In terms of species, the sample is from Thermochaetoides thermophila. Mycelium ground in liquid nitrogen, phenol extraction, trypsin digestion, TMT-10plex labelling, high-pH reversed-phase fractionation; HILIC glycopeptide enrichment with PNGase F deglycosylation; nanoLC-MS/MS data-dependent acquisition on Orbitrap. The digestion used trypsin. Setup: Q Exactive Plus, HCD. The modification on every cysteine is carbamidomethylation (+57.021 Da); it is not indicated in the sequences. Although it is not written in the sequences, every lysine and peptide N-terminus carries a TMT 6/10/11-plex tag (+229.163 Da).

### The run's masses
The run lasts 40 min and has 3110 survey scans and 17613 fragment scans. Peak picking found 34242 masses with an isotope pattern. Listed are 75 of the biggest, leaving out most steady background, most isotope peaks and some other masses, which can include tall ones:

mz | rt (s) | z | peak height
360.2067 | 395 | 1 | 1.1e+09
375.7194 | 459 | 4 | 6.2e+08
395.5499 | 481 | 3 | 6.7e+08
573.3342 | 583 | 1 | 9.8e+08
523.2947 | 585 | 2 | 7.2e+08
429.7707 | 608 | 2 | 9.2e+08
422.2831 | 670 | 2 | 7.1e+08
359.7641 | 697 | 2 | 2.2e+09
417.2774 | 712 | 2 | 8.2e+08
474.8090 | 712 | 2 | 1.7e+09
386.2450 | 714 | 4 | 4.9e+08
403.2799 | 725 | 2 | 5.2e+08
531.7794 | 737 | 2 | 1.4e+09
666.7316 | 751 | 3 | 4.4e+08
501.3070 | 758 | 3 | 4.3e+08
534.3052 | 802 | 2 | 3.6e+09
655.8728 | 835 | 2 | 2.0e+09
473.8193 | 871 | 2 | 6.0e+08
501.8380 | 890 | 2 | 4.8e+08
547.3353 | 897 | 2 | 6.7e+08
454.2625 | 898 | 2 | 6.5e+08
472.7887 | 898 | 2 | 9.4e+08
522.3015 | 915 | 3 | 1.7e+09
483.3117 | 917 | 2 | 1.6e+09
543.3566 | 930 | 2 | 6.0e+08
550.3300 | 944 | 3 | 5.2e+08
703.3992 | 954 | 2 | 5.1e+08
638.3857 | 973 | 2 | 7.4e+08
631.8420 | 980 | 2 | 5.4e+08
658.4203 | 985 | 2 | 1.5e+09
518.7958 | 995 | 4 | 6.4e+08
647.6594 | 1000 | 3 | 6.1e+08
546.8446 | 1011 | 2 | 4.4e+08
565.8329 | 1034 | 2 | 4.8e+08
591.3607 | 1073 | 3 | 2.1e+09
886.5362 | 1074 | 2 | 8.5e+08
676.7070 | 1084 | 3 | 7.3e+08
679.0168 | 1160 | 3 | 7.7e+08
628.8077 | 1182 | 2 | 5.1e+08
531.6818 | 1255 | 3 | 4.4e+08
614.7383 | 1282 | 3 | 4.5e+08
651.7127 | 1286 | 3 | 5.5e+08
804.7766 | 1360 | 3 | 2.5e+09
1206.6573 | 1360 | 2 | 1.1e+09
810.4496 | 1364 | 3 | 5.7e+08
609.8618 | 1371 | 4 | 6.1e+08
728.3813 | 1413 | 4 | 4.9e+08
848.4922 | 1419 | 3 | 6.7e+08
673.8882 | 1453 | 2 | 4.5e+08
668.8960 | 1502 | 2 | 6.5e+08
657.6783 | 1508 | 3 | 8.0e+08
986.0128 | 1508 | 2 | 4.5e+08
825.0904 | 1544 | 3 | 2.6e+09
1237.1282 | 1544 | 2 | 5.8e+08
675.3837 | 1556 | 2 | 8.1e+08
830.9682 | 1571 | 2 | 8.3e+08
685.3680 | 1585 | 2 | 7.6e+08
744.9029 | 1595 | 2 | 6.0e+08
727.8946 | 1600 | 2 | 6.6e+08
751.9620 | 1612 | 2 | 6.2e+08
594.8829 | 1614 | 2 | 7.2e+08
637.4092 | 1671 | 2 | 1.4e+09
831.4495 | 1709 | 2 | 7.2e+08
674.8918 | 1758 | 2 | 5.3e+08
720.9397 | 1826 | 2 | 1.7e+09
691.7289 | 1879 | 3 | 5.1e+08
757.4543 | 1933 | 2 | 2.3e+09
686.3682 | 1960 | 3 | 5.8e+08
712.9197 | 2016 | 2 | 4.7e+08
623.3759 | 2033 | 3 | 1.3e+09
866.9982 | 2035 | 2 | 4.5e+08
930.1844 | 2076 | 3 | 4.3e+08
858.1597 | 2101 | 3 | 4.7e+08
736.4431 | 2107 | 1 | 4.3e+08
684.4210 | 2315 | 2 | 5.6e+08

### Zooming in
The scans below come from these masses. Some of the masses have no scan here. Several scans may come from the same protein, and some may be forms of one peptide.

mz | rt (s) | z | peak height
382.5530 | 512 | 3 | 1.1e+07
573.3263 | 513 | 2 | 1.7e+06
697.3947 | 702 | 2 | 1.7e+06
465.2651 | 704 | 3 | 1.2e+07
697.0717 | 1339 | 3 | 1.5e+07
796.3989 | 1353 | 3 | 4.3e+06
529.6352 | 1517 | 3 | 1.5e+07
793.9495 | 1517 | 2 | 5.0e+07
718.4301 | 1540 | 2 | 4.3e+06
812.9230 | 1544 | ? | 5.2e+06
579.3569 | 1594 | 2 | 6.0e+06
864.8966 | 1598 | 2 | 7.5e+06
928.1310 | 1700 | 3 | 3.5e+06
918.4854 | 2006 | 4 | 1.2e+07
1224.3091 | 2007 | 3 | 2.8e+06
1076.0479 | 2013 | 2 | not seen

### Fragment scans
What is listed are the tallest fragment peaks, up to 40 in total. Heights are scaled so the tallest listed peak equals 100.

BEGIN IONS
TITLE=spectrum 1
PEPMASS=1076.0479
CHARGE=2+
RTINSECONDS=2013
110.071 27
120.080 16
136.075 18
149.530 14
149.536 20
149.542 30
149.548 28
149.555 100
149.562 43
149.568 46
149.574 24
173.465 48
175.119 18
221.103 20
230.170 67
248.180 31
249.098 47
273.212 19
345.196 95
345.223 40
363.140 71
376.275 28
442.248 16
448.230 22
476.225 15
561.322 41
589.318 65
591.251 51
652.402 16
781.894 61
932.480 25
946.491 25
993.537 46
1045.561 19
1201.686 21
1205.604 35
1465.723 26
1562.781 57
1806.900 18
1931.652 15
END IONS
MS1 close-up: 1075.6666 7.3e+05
Likeliest peptide: DPFPPYPDVAYLSDLGR 99%
From: Glutamine synthetase (CTHT_0010780, G0S0P7, Chaetomium thermophilum)
Peak identities: 175.119: y(1); 345.223: y(3); 993.537: y(9); 1205.604: y(11); 1465.723: y(13); 1562.781: y(14); 781.894: y(14)(2+); 345.196: b(1); 442.248: b(2); 589.318: b(3); 946.491: b(6); 561.322: a(3); 120.080: Imm-F; 136.075: Imm-Y; 230.170: intact tag

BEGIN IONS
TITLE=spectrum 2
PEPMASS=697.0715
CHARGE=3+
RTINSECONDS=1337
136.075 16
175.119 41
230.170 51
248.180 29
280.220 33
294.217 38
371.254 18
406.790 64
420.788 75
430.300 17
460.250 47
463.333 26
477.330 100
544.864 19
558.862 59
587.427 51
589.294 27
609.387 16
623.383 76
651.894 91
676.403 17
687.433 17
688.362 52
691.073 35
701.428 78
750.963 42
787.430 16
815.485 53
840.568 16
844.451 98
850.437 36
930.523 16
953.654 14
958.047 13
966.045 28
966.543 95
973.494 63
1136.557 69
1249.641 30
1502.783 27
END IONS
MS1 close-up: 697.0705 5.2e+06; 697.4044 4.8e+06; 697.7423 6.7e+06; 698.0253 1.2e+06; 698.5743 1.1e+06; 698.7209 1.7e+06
Likeliest peptide: KPGVLYEGVVEVGER 99%
From: Putative oxysterol binding protein (CTHT_0051110, G0SDA8, Chaetomium thermophilum)
Peak identities: 175.119: y(1); 460.250: y(4); 589.294: y(5); 688.362: y(6); 787.430: y(7); 844.451: y(8); 973.494: y(9); 1136.557: y(10); 1249.641: y(11); 1502.783: y(14); 587.427: b(1); 294.217: b(1)(2+); 371.254: b(3)(2+); 840.568: b(4); 420.788: b(4)(2+); 953.654: b(5); 477.330: b(5)(2+); 558.862: b(6)(2+); 623.383: b(7)(2+); 651.894: b(8)(2+); 701.428: b(9)(2+); 750.963: b(10)(2+); 815.485: b(11)(2+); 958.047: b(14)(2+); 691.073: p-18(3+); 136.075: Imm-Y; 230.170: intact tag

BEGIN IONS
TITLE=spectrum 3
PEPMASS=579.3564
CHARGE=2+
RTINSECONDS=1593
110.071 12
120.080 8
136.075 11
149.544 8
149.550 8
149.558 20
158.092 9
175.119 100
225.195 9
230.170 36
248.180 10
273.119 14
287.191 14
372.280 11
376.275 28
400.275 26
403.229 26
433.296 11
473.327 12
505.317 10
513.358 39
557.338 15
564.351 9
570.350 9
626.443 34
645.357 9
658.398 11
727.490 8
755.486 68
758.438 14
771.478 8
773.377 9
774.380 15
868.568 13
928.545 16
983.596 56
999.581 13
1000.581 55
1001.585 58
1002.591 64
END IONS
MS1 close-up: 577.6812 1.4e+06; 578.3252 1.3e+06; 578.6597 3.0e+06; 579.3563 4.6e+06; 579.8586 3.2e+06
Likeliest peptide: GIILELDR 99%
From: GTPase-activating protein (GAP)-like protein (CTHT_0073150, G0SHS0, Chaetomium thermophilum)
Peak identities: 175.119: y(1); 403.229: y(3); 645.357: y(5); 758.438: y(6); 287.191: b(1); 400.275: b(2); 513.358: b(3); 626.443: b(4); 755.486: b(5); 868.568: b(6); 983.596: b(7); 158.092: y(1)-17; 273.119: y(2)-17; 372.280: a(2); 727.490: a(5); 570.350: p-18(2+); 230.170: intact tag

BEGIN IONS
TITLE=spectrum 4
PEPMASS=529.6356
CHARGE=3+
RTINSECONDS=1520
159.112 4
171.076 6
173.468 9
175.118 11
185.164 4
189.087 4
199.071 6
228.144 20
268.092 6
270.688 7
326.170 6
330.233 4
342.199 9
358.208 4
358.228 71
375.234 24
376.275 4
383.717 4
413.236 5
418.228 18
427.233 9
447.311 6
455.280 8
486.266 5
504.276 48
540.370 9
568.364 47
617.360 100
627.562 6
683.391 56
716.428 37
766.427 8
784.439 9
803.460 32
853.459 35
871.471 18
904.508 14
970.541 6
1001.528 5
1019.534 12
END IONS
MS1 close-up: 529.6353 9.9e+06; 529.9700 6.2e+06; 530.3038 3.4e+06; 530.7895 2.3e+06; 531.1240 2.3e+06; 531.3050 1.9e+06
Likeliest peptide: GAPIDTSVIESIR 99%
From: Putative oxysterol binding protein (CTHT_0051110, G0SDA8, Chaetomium thermophilum)
Peak identities: 175.118: y(1); 375.234: y(3); 504.276: y(4); 617.360: y(5); 716.428: y(6); 803.460: y(7); 904.508: y(8); 1019.534: y(9); 358.228: b(2); 455.280: b(3); 568.364: b(4); 683.391: b(5); 784.439: b(6); 871.471: b(7); 970.541: b(8); 358.208: y(3)-17; 486.266: y(4)-18; 1001.528: y(9)-18; 766.427: b(6)-18; 853.459: b(7)-18; 330.233: a(2); 540.370: a(4); 171.076: int(TS-18); 189.087: int(TS); 326.170: int(PID); 342.199: int(VIE)

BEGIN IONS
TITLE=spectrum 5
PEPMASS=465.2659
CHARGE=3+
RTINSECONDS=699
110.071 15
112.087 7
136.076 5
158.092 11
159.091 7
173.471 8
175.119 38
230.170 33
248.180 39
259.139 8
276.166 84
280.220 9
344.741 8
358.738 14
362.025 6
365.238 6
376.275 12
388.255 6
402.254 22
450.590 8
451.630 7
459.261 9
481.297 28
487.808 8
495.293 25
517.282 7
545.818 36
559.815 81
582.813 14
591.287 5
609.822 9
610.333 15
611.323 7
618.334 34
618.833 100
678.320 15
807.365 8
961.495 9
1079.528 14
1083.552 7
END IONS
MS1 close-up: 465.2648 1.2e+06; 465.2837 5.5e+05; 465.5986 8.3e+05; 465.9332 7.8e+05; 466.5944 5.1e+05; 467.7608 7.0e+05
Likeliest peptide: KESWETR 99%
From: Putative oxysterol binding protein (CTHT_0051110, G0SDA8, Chaetomium thermophilum)
Peak identities: 175.119: y(1); 276.166: y(2); 591.287: y(4); 678.320: y(5); 807.365: y(6); 358.738: b(2)(2+); 402.254: b(3)(2+); 495.293: b(4)(2+); 559.815: b(5)(2+); 610.333: b(6)(2+); 158.092: y(1)-17; 259.139: y(2)-17; 459.261: p-18(3+); 112.087: Imm-R-17; 159.091: Imm-W; 230.170: intact tag

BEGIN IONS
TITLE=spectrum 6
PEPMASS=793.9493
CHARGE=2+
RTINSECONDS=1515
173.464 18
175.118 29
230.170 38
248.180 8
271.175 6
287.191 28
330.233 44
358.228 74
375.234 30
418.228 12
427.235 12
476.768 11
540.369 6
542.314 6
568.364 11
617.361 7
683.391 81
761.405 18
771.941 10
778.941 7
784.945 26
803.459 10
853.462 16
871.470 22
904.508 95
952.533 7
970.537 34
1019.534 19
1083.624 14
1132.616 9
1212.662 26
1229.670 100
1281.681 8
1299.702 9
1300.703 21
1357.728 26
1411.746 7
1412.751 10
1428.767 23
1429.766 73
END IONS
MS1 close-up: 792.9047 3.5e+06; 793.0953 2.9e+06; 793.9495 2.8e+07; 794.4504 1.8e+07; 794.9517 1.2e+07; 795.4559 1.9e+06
The same neutral mass as scan 4, at another charge and at about the same time. Recurring here: that scan's b(7), b(8), y(1), y(3), y(5), y(7), y(8) and y(9).
Likeliest peptide: GAPIDTSVIESIR 99%
From: Putative oxysterol binding protein (CTHT_0051110, G0SDA8, Chaetomium thermophilum)
Peak identities: 175.118: y(1); 375.234: y(3); 617.361: y(5); 803.459: y(7); 904.508: y(8); 1019.534: y(9); 1132.616: y(10); 1229.670: y(11); 1300.703: y(12); 287.191: b(1); 358.228: b(2); 568.364: b(4); 683.391: b(5); 871.470: b(7); 970.537: b(8); 1083.624: b(9); 1212.662: b(10); 1299.702: b(11); 271.175: y(2)-17; 853.462: b(7)-18; 952.533: b(8)-18; 1281.681: b(11)-18; 330.233: a(2); 540.369: a(4); 784.945: p-18(2+); 230.170: intact tag

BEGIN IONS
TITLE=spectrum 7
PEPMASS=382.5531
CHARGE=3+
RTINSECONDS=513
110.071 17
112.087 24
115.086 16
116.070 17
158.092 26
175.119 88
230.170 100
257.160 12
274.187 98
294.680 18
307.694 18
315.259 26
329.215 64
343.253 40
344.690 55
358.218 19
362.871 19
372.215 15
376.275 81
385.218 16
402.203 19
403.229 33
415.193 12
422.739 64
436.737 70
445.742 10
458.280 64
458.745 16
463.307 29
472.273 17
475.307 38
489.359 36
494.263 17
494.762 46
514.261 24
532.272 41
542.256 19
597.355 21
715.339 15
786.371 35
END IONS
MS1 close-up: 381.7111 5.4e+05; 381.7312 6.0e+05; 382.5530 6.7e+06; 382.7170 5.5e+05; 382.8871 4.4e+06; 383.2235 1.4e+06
Likeliest peptide: IDREEVR 99%
From: Putative oxysterol binding protein (CTHT_0051110, G0SDA8, Chaetomium thermophilum)
Peak identities: 175.119: y(1); 274.187: y(2); 403.229: y(3); 532.272: y(4); 344.690: y(5)(2+); 402.203: y(6)(2+); 343.253: b(1); 458.280: b(2); 307.694: b(3)(2+); 372.215: b(4)(2+); 436.737: b(5)(2+); 158.092: y(1)-17; 257.160: y(2)-17; 385.218: y(3)-18; 514.261: y(4)-18; 786.371: y(6)-17; 597.355: b(3)-17; 315.259: a(1); 415.193: int(REE); 112.087: Imm-R-17; 230.170: intact tag

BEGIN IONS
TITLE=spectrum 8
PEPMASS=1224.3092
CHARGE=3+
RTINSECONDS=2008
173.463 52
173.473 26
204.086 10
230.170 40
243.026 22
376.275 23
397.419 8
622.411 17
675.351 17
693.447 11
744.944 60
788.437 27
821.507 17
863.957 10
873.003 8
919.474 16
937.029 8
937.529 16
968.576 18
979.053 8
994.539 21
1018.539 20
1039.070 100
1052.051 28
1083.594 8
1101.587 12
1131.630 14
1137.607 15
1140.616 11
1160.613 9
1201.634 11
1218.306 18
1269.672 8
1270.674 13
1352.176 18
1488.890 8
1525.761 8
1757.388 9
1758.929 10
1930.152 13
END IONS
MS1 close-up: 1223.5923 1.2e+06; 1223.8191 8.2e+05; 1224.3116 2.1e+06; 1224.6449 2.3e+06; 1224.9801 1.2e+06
Likeliest peptide: GTESALMVIKPTGEDDVAEWDFGAAFVK 99%
From: Putative oxysterol binding protein (CTHT_0051110, G0SDA8, Chaetomium thermophilum)
Peak identities: 376.275: y(1); 622.411: y(3); 693.447: y(4); 821.507: y(6); 968.576: y(7); 1083.594: y(8); 1269.672: y(9); 675.351: b(5); 788.437: b(6); 919.474: b(7); 1018.539: b(8); 1131.630: b(9); 1488.890: b(10); 744.944: b(10)(2+); 937.029: b(14)(2+); 994.539: b(15)(2+); 1052.051: b(16)(2+); 1101.587: b(17)(2+); 1201.634: b(19)(2+); 1352.176: b(21)(2+); 1218.306: p-18(3+); 230.170: intact tag; 937.529: b(14)(2+)+i

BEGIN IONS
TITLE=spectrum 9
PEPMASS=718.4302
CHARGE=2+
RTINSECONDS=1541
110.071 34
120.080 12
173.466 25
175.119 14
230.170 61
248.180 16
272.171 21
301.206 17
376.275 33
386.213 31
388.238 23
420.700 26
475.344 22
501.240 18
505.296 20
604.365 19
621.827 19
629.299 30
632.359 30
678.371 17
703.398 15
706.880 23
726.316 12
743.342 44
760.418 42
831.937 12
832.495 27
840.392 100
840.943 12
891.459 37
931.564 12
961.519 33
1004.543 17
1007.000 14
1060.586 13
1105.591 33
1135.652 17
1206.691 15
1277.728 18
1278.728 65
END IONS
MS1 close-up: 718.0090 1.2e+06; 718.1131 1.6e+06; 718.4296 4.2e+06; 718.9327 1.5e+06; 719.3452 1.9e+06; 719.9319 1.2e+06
Likeliest peptide: AGFVDIEVK 99%
From: Methyltransferase-like protein (CTHT_0018290, G0S2S3, Chaetomium thermophilum)
Peak identities: 376.275: y(1); 475.344: y(2); 832.495: y(5); 931.564: y(6); 1135.652: y(8); 301.206: b(1); 505.296: b(3); 604.365: b(4); 961.519: b(7); 1060.586: b(8); 120.080: Imm-F; 230.170: intact tag

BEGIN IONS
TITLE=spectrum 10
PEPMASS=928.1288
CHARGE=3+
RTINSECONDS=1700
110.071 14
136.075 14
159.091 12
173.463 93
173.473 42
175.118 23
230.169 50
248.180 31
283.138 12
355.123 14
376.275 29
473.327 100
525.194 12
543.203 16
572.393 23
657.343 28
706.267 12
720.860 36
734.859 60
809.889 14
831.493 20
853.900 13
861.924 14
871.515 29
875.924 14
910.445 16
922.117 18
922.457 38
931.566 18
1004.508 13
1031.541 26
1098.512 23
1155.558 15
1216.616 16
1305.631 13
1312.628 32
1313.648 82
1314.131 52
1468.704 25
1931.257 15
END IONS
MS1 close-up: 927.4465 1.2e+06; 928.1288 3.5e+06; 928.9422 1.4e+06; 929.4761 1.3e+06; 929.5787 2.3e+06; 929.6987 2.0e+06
Likeliest peptide: VYRPYGMEGGEPGQCGLNLWIR with an M+1 precursor 60%; or another sequence or form 40%
From: Putative oxysterol binding protein (CTHT_0051110, G0SDA8, Chaetomium thermophilum), if the peptide is right
Peak identities: 175.118: y(1); 871.515: y(7); 1031.541: y(8); 1216.616: y(10); 657.343: y(11)(2+); 1468.704: b(11); 734.859: b(11)(2+); 875.924: b(14)(2+); 922.117: p-17(3+); 283.138: int(PGQ); 136.075: Imm-Y; 159.091: Imm-W; 230.169: intact tag; 922.457: p-17(3+)+i

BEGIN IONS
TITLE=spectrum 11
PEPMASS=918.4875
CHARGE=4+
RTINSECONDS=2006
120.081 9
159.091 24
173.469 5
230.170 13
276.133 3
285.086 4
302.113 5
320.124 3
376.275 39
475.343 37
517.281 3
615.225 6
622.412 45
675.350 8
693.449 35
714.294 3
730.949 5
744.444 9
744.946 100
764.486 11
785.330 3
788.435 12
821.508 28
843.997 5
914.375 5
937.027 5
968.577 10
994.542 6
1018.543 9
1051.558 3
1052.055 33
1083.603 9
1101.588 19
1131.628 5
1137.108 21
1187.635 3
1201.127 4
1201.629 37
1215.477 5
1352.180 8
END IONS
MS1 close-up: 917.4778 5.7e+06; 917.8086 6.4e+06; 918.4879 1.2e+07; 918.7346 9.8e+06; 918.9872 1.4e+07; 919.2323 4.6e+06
Same neutral mass as scan 8, in a different charge state and at about the same time. The peaks in common include scan 8's b(19)(2+), b(21)(2+), y(1), y(3), y(4), y(6), y(7) and y(8).
Likeliest peptide: GTESALMVIKPTGEDDVAEWDFGAAFVK 99%
From: Putative oxysterol binding protein (CTHT_0051110, G0SDA8, Chaetomium thermophilum)
Peak identities: 376.275: y(1); 475.343: y(2); 622.412: y(3); 693.449: y(4); 764.486: y(5); 821.508: y(6); 968.577: y(7); 1083.603: y(8); 517.281: b(3); 675.350: b(5); 788.435: b(6); 1018.543: b(8); 1131.628: b(9); 744.946: b(10)(2+); 843.997: b(12)(2+); 937.027: b(14)(2+); 994.542: b(15)(2+); 1052.055: b(16)(2+); 1101.588: b(17)(2+); 1137.108: b(18)(2+); 1201.629: b(19)(2+); 1352.180: b(21)(2+); 276.133: int(FGA); 302.113: int(WD); 320.124: int(DFG); 615.225: int(PTGEDD); 120.081: Imm-F; 159.091: Imm-W; 230.170: intact tag

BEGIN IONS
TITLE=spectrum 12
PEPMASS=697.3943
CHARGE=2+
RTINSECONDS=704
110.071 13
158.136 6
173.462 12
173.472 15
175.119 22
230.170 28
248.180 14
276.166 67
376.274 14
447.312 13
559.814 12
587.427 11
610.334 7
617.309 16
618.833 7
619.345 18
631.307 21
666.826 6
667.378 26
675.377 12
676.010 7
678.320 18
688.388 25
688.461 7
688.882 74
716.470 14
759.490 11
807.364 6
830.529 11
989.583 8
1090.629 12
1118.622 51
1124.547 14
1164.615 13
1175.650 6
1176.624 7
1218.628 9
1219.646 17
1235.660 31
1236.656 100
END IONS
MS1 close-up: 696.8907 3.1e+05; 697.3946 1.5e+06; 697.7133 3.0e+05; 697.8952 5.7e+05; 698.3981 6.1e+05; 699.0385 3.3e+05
The same neutral mass as scan 5, at another charge and at about the same time. Shared peaks include scan 5's b(5)(2+), b(6)(2+), y(1), y(2), y(5) and y(6).
Likeliest peptide: KESWETR 95%
From: Putative oxysterol binding protein (CTHT_0051110, G0SDA8, Chaetomium thermophilum)
Peak identities: 175.119: y(1); 276.166: y(2); 678.320: y(5); 807.364: y(6); 587.427: b(1); 716.470: b(2); 989.583: b(4); 1118.622: b(5); 559.814: b(5)(2+); 610.334: b(6)(2+); 1090.629: a(5); 688.388: p-18(2+); 688.882: p-17(2+); 230.170: intact tag

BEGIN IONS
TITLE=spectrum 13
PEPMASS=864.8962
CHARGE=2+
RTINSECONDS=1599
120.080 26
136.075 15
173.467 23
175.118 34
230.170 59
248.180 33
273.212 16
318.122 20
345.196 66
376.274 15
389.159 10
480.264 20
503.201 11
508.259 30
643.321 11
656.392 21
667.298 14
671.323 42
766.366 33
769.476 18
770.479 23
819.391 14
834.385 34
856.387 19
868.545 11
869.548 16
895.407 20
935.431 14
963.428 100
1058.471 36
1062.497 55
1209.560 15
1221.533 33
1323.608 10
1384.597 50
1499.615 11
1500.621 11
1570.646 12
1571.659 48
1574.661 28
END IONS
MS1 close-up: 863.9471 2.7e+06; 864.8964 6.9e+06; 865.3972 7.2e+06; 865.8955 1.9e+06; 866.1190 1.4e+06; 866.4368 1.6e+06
Likeliest peptide: DYYYEVFNACR 99%
From: Glutamine synthetase (CTHT_0010780, G0S0P7, Chaetomium thermophilum)
Peak identities: 175.118: y(1); 667.298: y(5); 766.366: y(6); 895.407: y(7); 1058.471: y(8); 1221.533: y(9); 1384.597: y(10); 345.196: b(1); 508.259: b(2); 671.323: b(3); 834.385: b(4); 963.428: b(5); 1062.497: b(6); 1209.560: b(7); 1323.608: b(8); 318.122: y(2)-17; 389.159: y(3)-17; 503.201: y(4)-17; 480.264: a(2); 643.321: a(3); 935.431: a(5); 856.387: p-17(2+); 120.080: Imm-F; 136.075: Imm-Y; 230.170: intact tag

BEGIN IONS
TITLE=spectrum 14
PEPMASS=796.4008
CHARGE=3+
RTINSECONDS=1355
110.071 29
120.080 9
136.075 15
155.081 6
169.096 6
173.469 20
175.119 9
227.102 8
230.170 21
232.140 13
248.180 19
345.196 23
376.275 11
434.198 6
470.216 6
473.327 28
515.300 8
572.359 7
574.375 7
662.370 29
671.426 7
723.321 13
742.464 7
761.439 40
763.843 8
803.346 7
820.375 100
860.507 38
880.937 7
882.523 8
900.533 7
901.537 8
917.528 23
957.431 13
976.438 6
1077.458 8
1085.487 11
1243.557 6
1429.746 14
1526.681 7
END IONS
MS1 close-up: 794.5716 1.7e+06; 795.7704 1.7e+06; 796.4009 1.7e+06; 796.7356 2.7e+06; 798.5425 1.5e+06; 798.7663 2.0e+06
Likeliest peptide: N(deam)GLFVVGPESAGAHPGPACYR with an M+1 precursor 90%
From: Putative oxysterol binding protein (CTHT_0051110, G0SDA8, Chaetomium thermophilum)
Peak identities: 175.119: y(1); 723.321: y(6); 820.375: y(7); 957.431: y(8); 1085.487: y(10); 1243.557: y(12); 1526.681: y(15); 763.843: y(15)(2+); 345.196: b(1); 515.300: b(3); 662.370: b(4); 761.439: b(5); 860.507: b(6); 917.528: b(7); 1429.746: b(13); 803.346: y(7)-17; 155.081: int(GP); 169.096: int(PA); 227.102: int(PE); 110.071: Imm-H; 120.080: Imm-F; 136.075: Imm-Y; 230.170: intact tag

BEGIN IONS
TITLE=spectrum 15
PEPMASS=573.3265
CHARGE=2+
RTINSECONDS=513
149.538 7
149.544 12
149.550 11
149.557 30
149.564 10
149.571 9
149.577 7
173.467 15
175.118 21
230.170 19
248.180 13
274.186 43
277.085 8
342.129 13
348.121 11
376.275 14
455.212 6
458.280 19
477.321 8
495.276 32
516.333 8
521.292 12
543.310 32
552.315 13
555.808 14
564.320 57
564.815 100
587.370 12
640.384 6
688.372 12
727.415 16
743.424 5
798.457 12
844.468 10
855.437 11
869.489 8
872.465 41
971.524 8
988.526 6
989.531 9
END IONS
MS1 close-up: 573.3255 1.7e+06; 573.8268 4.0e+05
Same neutral mass as scan 7, in a different charge state and at about the same time. Recurring here: that scan's b(2), y(1) and y(2).
Likeliest peptide: IDREEVR 90%
From: Putative oxysterol binding protein (CTHT_0051110, G0SDA8, Chaetomium thermophilum)
Peak identities: 175.118: y(1); 274.186: y(2); 688.372: y(5); 458.280: b(2); 743.424: b(4); 872.465: b(5); 855.437: b(5)-17; 844.468: a(5); 564.320: p-18(2+); 564.815: p-17(2+); 230.170: intact tag

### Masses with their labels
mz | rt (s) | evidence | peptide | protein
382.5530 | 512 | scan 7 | IDREEVR | Putative oxysterol binding protein (G0SDA8)
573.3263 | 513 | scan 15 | IDREEVR | Putative oxysterol binding protein (G0SDA8)
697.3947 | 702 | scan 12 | KESWETR | Putative oxysterol binding protein (G0SDA8)
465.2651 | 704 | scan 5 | KESWETR | Putative oxysterol binding protein (G0SDA8)
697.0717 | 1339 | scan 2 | KPGVLYEGVVEVGER | Putative oxysterol binding protein (G0SDA8)
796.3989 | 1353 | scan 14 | N(deam)GLFVVGPESAGAHPGPACYR with an M+1 precursor | Putative oxysterol binding protein (G0SDA8)
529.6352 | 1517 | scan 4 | GAPIDTSVIESIR | Putative oxysterol binding protein (G0SDA8)
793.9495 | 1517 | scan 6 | GAPIDTSVIESIR | Putative oxysterol binding protein (G0SDA8)
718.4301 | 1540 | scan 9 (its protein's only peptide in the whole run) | AGFVDIEVK | Methyltransferase-like protein (G0S2S3) (rests on one peptide)
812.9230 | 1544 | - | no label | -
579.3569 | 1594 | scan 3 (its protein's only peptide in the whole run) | GIILELDR | GTPase-activating protein (GAP)-like protein (G0SHS0) (rests on one peptide)
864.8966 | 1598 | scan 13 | DYYYEVFNACR | Glutamine synthetase (G0S0P7)
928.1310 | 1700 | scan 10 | VYRPYGMEGGEPGQCGLNLWIR with an M+1 precursor (uncertain) | Putative oxysterol binding protein (G0SDA8), if the peptide is right
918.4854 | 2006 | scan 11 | GTESALMVIKPTGEDDVAEWDFGAAFVK | Putative oxysterol binding protein (G0SDA8)
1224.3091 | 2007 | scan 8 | GTESALMVIKPTGEDDVAEWDFGAAFVK | Putative oxysterol binding protein (G0SDA8)
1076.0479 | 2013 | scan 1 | DPFPPYPDVAYLSDLGR | Glutamine synthetase (G0S0P7)

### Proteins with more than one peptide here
- Scans 1 and 13: 2 peptides of Glutamine synthetase (CTHT_0010780, G0S0P7, Chaetomium thermophilum). These scans cover residues 186-196 and 285-301 of its 462 residues.
- Scans 2, 4, 5, 6, 7, 8, 11, 12, 14 and 15: 6 peptides of Putative oxysterol binding protein (CTHT_0051110, G0SDA8, Chaetomium thermophilum). These scans cover residues 1104-1116, 1163-1177, 1223-1229, 1430-1450, 1647-1674 and 2300-2306 of its 2394 residues. Scan 10 may belong here too.